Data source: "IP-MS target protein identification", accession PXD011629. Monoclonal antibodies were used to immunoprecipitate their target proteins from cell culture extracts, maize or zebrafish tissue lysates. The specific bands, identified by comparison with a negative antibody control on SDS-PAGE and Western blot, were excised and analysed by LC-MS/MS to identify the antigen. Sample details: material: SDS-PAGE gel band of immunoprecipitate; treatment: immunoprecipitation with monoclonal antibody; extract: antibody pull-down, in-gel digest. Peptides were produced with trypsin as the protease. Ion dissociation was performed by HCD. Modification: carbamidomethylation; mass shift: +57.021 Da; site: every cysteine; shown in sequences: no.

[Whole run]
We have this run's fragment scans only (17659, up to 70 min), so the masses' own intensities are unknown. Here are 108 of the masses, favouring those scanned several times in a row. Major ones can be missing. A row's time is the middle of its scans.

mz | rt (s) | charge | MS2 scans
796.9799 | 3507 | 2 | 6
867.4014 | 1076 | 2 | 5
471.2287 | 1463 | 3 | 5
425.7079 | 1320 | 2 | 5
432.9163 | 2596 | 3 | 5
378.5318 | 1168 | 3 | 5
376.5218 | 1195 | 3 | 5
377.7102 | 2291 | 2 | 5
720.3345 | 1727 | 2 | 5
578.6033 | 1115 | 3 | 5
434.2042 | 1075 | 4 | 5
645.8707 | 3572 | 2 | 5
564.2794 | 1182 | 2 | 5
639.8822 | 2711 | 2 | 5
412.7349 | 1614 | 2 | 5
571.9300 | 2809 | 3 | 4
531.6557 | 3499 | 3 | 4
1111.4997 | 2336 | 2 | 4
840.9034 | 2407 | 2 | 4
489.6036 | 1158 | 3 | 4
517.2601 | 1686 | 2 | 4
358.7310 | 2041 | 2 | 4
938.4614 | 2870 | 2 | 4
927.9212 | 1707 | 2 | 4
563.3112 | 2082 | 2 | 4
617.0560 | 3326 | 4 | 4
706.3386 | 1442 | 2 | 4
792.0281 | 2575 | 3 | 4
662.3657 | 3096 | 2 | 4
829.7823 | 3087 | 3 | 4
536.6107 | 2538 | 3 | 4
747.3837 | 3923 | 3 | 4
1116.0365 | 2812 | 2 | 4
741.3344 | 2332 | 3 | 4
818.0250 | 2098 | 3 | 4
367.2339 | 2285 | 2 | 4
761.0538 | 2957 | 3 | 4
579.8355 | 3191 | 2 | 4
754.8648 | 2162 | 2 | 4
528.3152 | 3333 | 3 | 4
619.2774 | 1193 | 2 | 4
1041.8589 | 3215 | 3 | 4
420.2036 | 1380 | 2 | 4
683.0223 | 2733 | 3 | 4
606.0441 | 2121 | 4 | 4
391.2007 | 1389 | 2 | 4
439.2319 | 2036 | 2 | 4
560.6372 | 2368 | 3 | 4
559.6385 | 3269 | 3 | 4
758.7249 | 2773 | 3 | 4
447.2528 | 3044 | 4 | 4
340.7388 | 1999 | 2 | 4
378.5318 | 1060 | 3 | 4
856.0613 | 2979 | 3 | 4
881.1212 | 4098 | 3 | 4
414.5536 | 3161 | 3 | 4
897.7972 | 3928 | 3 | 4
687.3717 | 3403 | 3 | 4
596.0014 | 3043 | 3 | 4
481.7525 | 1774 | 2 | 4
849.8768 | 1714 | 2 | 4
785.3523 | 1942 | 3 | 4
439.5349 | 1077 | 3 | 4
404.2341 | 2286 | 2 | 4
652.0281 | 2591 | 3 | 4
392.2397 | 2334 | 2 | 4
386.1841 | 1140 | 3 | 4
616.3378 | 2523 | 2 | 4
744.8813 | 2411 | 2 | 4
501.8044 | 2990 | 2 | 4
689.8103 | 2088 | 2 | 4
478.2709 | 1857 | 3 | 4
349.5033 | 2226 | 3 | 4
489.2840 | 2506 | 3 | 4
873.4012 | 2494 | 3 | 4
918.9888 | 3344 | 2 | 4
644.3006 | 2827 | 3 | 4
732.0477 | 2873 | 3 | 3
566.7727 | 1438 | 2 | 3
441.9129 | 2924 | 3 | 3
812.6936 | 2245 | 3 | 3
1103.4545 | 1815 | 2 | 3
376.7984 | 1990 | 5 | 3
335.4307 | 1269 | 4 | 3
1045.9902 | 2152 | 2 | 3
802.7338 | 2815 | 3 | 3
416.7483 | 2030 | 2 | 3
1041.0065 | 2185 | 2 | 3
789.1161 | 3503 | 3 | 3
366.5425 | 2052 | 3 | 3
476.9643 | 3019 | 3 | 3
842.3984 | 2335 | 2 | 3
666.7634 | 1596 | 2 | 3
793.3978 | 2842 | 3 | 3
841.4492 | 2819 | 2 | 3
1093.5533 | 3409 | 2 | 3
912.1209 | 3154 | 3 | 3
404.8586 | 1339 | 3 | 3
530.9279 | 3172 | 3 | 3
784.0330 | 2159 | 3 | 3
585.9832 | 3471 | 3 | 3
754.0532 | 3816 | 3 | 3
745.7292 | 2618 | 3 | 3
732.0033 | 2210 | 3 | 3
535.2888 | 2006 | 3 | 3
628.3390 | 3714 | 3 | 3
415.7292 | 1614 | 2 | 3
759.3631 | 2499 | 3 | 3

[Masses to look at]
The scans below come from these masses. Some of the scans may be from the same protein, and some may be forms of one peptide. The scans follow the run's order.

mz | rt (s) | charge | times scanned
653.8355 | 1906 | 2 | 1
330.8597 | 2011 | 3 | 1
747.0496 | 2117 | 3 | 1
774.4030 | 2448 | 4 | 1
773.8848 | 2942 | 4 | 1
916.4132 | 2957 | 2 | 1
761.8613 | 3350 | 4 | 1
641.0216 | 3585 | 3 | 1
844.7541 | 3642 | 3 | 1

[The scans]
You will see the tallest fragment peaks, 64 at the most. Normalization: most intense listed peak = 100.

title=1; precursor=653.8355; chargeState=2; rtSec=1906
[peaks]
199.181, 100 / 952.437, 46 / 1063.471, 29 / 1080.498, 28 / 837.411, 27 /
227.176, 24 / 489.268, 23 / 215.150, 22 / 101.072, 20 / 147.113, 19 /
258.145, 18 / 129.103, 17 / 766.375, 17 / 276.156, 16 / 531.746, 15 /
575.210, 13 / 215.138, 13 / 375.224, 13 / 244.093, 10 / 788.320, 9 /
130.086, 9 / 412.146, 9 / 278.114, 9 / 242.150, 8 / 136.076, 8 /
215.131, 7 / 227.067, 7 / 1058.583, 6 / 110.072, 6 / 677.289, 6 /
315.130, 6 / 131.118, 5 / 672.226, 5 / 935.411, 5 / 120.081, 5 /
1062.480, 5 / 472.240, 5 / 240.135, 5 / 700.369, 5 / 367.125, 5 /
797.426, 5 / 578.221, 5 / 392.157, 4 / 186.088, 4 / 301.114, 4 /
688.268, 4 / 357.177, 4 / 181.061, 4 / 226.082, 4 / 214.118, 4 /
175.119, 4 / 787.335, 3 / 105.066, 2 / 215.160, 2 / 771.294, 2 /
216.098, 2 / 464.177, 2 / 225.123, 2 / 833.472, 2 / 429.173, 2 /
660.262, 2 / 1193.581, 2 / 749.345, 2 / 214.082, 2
Candidate sequences:
* LLQDANYNVEK - 0.99
Protein: ATP-dependent clpX-like chaperone, mitochondrial (CLPX, O76031, Homo sapiens)
Peak annotations: 101.072 is Imm-Q | 129.103 is y1-H2O | 130.086 is y1-NH3 | 136.076 is Imm-Y | 147.113 is y1 | 186.088 is internal AN | 199.181 is a2 | 214.118 is internal NV | 216.098 is internal QD-CO | 227.176 is b2 | 242.150 is internal LQ | 244.093 is internal QD | 258.145 is y2-H2O | 276.156 is y2 | 278.114 is internal NY | 301.114 is internal DAN | 315.130 is internal QDA | 357.177 is internal LQD | 375.224 is y3 | 392.157 is internal NYN | 429.173 is internal QDAN | 464.177 is internal DANY | 472.240 is y4-NH3 | 489.268 is y4 | 531.746 is y9-H2O++ | 749.345 is y6-NH3 | 766.375 is y6 | 837.411 is y7 | 935.411 is y8-NH3 | 952.437 is y8 | 1062.480 is y9-H2O | 1063.471 is y9-NH3 | 1080.498 is y9 | 1193.581 is y10

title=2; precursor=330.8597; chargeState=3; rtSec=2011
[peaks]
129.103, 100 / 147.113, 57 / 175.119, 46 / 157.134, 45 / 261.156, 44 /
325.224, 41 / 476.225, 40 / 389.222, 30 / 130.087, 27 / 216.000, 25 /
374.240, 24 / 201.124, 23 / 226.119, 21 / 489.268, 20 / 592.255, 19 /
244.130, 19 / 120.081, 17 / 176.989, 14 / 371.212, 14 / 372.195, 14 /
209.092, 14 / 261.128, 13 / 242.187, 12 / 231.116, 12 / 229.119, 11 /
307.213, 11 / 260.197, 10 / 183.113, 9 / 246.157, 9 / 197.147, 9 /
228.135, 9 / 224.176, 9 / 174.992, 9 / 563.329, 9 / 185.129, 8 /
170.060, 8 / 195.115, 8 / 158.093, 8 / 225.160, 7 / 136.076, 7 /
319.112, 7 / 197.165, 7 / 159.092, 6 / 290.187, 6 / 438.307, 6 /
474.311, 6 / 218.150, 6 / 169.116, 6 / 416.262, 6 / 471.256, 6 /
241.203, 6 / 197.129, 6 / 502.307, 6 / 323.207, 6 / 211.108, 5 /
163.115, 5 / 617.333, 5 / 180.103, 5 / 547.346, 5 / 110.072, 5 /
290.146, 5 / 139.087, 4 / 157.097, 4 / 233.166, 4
Candidate sequences:
* KLM[Oxidation]LDLNK - 0.99
Protein: Trifunctional enzyme subunit beta, mitochondrial (HADHB, P55084, Homo sapiens)
Peak annotations: 129.103 is y1-H2O | 130.087 is y1-NH3 | 147.113 is y1 | 195.115 is b3++ | 224.176 is b2-H2O | 225.160 is b2-NH3 | 242.187 is b2 | 244.130 is y2-NH3 | 261.156 is y2 | 325.224 is b3-CH4SO | 371.212 is b3-H2O | 372.195 is b3-NH3 | 374.240 is y3 | 389.222 is b3 | 438.307 is b4-CH4SO | 471.256 is y4-H2O | 474.311 is a4 | 489.268 is y4 | 502.307 is b4 | 617.333 is b5

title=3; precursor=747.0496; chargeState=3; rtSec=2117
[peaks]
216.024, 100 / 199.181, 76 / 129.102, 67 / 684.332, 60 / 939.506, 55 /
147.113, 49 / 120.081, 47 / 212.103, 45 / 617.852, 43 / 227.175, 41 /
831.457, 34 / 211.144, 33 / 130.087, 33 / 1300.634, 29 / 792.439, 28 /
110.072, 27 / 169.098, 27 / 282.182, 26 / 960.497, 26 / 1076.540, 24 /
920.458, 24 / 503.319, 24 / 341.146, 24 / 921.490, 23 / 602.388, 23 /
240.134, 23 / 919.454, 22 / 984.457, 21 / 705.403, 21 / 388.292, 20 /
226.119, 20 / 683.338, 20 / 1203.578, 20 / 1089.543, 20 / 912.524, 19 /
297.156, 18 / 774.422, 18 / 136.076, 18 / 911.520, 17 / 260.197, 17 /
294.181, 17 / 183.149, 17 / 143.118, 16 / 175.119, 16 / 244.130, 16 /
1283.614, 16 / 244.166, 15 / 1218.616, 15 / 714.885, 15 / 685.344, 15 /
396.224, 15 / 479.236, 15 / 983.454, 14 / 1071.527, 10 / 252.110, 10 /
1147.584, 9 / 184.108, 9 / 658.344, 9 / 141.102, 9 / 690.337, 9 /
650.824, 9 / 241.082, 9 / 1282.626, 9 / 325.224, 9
Candidate sequences:
* ILVNHQSFPNEENDVDKIK - 0.99
Protein: Ras-related protein Rab-32 (RAB32, Q13637, Homo sapiens)
Peak annotations: 110.072 is Imm-H | 120.081 is Imm-F | 129.102 is y1-H2O | 130.087 is y1-NH3 | 147.113 is y1 | 184.108 is internal PN-CO | 199.181 is a2 | 212.103 is internal PN | 227.175 is b2 | 244.130 is internal DK | 252.110 is internal NH | 260.197 is y2 | 341.146 is internal PNE | 388.292 is y3 | 479.236 is internal VNHQ | 503.319 is y4 | 602.388 is y5 | 650.824 is y11++ | 705.403 is b6 | 774.422 is b7-H2O | 792.439 is b7 | 831.457 is y7 | 921.490 is b8-H2O | 939.506 is b8 | 960.497 is y8 | 1071.527 is y9-H2O | 1089.543 is y9 | 1203.578 is y10 | 1282.626 is y11-H2O | 1283.614 is y11-NH3 | 1300.634 is y11

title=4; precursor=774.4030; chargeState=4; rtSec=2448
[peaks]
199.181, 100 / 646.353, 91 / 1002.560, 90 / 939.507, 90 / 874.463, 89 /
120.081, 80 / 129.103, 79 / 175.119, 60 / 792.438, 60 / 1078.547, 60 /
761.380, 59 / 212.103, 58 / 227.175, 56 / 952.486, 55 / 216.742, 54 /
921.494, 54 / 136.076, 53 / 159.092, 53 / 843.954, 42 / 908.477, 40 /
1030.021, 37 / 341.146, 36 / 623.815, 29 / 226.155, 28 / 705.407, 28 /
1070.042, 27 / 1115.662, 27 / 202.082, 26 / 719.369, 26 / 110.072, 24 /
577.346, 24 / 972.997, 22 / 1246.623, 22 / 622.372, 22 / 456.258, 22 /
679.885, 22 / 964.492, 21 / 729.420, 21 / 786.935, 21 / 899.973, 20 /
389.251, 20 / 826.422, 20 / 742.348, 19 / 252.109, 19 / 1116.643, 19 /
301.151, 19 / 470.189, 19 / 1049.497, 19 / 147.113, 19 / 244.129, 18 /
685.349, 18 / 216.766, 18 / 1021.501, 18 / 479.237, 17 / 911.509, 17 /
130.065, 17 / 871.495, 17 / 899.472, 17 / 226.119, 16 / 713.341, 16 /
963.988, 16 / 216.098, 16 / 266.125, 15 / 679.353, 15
Against scan 3, this peptide measures about 855.46 Da heavier. The peaks in common include scan 3's b2, b6, b7 and b8. Shifted by that mass, divided by the ion's charge: scan 3's y1 to 1002.560 (y8 here), y11++ to 1078.547 (y18++ here).
Candidate sequences:
* ILVNHQSFPNEENDVDKIKLDQETLR - 0.99
Protein: Ras-related protein Rab-32 (RAB32, Q13637, Homo sapiens)
Peak annotations: 110.072 is Imm-H | 120.081 is Imm-F | 175.119 is y1 | 199.181 is a2 | 212.103 is internal PN | 216.098 is internal QS | 227.175 is b2 | 244.129 is internal DK | 252.109 is internal NH | 266.125 is internal HQ | 341.146 is internal PNE | 389.251 is y3 | 470.189 is internal PNEE | 479.237 is internal VNHQ | 577.346 is b5 | 622.372 is y10++ | 646.353 is y5 | 679.885 is y11++ | 705.407 is b6 | 719.369 is y18+++ | 729.420 is y12++ | 761.380 is y6 | 786.935 is y13++ | 792.438 is b7 | 843.954 is y14++ | 874.463 is y7 | 899.472 is y15-H2O++ | 899.973 is y15-H2O++ 13C | 908.477 is y15++ | 911.509 is a8 | 921.494 is b8-H2O | 939.507 is b8 | 963.988 is y16-H2O++ | 964.492 is y16-NH3++ | 972.997 is y16++ | 1002.560 is y8 | 1021.501 is y17-NH3++ | 1030.021 is y17++ | 1070.042 is y18-NH3++ | 1078.547 is y18++

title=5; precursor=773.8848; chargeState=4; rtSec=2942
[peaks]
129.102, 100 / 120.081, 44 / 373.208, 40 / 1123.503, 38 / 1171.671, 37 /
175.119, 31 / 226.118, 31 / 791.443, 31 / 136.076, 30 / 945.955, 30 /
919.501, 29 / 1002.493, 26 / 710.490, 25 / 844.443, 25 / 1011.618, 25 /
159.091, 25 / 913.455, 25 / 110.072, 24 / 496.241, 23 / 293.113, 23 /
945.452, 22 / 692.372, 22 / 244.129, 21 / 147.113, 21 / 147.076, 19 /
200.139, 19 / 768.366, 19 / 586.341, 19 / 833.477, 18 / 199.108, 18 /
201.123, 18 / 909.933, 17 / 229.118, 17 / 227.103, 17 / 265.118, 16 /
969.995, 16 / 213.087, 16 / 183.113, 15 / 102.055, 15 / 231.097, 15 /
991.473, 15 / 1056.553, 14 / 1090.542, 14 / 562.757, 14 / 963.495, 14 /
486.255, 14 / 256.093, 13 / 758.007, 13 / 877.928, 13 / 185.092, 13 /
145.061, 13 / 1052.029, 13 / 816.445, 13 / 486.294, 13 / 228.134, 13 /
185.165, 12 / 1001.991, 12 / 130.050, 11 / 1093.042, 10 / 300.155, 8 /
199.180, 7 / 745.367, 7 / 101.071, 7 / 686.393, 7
Candidate sequences:
* LDKETTGVM[Oxidation]VLAWDKDM[Oxidation]AHQVQELFR - 0.99
Protein: Pseudouridylate synthase RPUSD4, mitochondrial (RPUSD4, Q96CM3, Homo sapiens)
Peak annotations: 101.071 is Imm-Q | 102.055 is Imm-E | 110.072 is Imm-H | 120.081 is Imm-F | 159.091 is Imm-W | 175.119 is y1 | 201.123 is a2 | 229.118 is b2 | 486.255 is b4 | 496.241 is b9++ | 692.372 is y5 | 745.367 is b7 | 791.443 is y6 | 816.445 is a8 | 844.443 is b8 | 913.455 is y15-CH4SO++ | 919.501 is y7 | 945.452 is y15++ | 945.955 is y15++ 13C | 969.995 is y16-CH4SO++ | 991.473 is b9 | 1001.991 is y16++ | 1002.493 is y16++ 13C | 1056.553 is y8 | 1090.542 is b10

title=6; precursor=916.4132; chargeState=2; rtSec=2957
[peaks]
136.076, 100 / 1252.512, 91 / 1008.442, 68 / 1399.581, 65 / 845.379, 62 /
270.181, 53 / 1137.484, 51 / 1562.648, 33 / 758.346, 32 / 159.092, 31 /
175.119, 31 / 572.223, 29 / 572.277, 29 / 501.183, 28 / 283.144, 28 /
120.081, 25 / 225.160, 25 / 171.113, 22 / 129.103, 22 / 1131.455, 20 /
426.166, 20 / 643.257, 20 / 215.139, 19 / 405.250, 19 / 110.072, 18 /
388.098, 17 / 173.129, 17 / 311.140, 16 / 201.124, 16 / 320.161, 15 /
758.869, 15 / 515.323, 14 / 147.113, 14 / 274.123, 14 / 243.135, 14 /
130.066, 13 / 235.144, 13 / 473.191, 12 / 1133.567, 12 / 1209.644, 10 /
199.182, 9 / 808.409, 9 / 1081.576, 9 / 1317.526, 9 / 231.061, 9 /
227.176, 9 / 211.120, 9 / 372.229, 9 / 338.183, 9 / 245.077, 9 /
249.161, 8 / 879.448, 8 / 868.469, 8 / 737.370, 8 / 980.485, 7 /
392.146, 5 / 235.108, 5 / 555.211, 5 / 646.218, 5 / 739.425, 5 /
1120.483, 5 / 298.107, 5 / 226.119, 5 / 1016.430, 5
Candidate sequences:
* LGVYFDEYSGESFYR - 0.99
Protein: Probable arginine--tRNA ligase, mitochondrial (RARS2, Q5T160, Homo sapiens)
Peak annotations: 120.081 is Imm-F | 136.076 is Imm-Y | 171.113 is b2 | 175.119 is y1 | 235.108 is internal SF | 245.077 is internal DE | 270.181 is b3 | 283.144 is internal YF-CO | 311.140 is internal YF | 320.161 is internal GVY | 338.183 is y2 | 392.146 is internal FDE | 426.166 is internal YFD | 555.211 is internal YFDE | 758.346 is y6 | 845.379 is y7 | 1008.442 is y8 | 1137.484 is y9 | 1252.512 is y10 | 1399.581 is y11 | 1562.648 is y12

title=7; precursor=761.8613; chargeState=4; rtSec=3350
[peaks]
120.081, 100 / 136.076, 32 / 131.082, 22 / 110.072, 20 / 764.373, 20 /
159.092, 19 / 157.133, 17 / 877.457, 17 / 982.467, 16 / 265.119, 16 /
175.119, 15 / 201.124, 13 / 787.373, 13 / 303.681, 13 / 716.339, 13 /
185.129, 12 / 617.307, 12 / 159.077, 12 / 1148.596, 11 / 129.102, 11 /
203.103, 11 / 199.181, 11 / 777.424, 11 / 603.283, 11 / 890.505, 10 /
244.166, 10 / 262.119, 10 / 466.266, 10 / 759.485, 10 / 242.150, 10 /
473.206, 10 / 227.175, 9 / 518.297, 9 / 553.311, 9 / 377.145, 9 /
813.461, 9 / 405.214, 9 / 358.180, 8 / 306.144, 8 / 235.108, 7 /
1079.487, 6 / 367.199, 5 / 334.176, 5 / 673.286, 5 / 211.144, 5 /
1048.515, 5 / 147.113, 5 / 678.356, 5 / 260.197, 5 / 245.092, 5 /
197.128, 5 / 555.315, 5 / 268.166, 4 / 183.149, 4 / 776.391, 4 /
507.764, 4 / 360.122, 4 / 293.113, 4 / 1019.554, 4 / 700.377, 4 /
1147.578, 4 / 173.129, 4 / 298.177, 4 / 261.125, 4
Candidate sequences:
* SAFNDWFSGHLNFQIEHHLFPTM[Oxidation]PR - 0.90
Protein: Acyl-CoA (8-3)-desaturase (FADS1, O60427, Homo sapiens)
Peak annotations: 110.072 is Imm-H | 120.081 is Imm-F | 131.082 is a2 | 159.077 is b2 | 159.092 is Imm-W | 175.119 is y1 | 306.144 is b3 | 377.145 is internal FND | 507.764 is y8++ | 553.311 is y5-CH4SO | 617.307 is y5 | 700.377 is y6-CH4SO | 764.373 is y6 | 813.461 is y7-CH4SO | 877.457 is y7

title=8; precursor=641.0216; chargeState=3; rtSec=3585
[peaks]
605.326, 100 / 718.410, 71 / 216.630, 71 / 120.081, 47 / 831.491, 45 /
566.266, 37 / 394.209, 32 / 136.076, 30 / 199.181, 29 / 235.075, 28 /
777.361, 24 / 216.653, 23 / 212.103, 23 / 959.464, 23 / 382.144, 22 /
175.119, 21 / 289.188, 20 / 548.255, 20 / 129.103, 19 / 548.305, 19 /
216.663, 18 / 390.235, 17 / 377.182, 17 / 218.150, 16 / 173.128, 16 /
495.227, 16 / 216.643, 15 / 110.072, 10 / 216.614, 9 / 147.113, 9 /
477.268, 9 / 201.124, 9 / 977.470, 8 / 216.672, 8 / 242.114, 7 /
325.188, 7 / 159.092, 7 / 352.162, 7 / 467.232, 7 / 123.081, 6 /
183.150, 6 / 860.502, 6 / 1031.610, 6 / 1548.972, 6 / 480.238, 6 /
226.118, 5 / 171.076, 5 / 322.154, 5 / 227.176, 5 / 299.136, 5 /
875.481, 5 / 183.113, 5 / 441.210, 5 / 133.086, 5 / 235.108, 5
Candidate sequences:
* M[Oxidation]SFIAPNLSIIIGASTAAK - 0.99
Protein: U4/U6 small nuclear ribonucleoprotein Prp31 (PRPF31, Q8WWY3, Homo sapiens)
Peak annotations: 120.081 is Imm-F | 129.103 is y1-H2O | 147.113 is y1 | 171.076 is b2-CH4SO | 199.181 is internal II-CO | 201.124 is y2-NH3 | 212.103 is internal PN | 218.150 is y2 | 227.176 is internal II | 235.075 is b2 | 235.108 is internal SF | 289.188 is y3 | 325.188 is internal PNL | 382.144 is b3 | 390.235 is y4 | 467.232 is a4 | 477.268 is y5 | 495.227 is b4 | 548.255 is b5-H2O | 548.305 is y6 | 566.266 is b5 | 605.326 is y7 | 718.410 is y8 | 777.361 is b7 | 831.491 is y9 | 959.464 is b9-H2O | 977.470 is b9 | 1031.610 is y11

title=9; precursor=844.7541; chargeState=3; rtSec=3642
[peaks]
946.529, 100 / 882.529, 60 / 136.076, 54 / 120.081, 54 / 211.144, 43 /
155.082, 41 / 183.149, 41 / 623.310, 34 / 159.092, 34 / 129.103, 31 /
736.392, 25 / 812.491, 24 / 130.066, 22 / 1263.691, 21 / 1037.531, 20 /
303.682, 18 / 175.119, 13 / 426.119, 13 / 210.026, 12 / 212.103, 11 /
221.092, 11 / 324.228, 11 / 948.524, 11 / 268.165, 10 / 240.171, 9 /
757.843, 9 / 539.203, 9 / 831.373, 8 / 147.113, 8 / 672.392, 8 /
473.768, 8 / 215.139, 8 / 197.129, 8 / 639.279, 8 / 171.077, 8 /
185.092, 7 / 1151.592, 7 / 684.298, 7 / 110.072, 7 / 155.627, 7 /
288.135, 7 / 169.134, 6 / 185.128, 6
Candidate sequences:
* YGSYNVFWTSNPGLPLLTEM[Oxidation]VK - 0.90
Protein: Mannosyl-oligosaccharide glucosidase (MOGS, Q13724, Homo sapiens)
Peak annotations: 120.081 is Imm-F | 129.103 is y1-H2O | 136.076 is Imm-Y | 147.113 is y1 | 159.092 is Imm-W | 221.092 is b2 | 268.165 is internal PGL | 324.228 is internal LPL | 473.768 is y8++ | 623.310 is y5 | 672.392 is y6-CH4SO | 684.298 is b6 | 736.392 is y6 | 831.373 is b7 | 882.529 is y8-CH4SO | 946.529 is y8

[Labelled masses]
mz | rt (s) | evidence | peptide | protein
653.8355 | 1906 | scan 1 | LLQDANYNVEK | CLPX
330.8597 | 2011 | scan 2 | KLM[Oxidation]LDLNK | HADHB
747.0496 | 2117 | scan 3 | ILVNHQSFPNEENDVDKIK | RAB32
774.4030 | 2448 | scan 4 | ILVNHQSFPNEENDVDKIKLDQETLR | RAB32
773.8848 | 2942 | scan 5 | LDKETTGVM[Oxidation]VLAWDKDM[Oxidation]AHQVQELFR | RPUSD4
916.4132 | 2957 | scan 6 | LGVYFDEYSGESFYR | RARS2
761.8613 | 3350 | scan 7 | SAFNDWFSGHLNFQIEHHLFPTM[Oxidation]PR | FADS1
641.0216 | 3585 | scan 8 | M[Oxidation]SFIAPNLSIIIGASTAAK | PRPF31
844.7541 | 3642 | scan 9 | YGSYNVFWTSNPGLPLLTEM[Oxidation]VK | MOGS

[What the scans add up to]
- Scans 3 and 4: 2 peptides of Ras-related protein Rab-32 (RAB32, Q13637, Homo sapiens). These scans cover residues 192-217 of its 225 residues.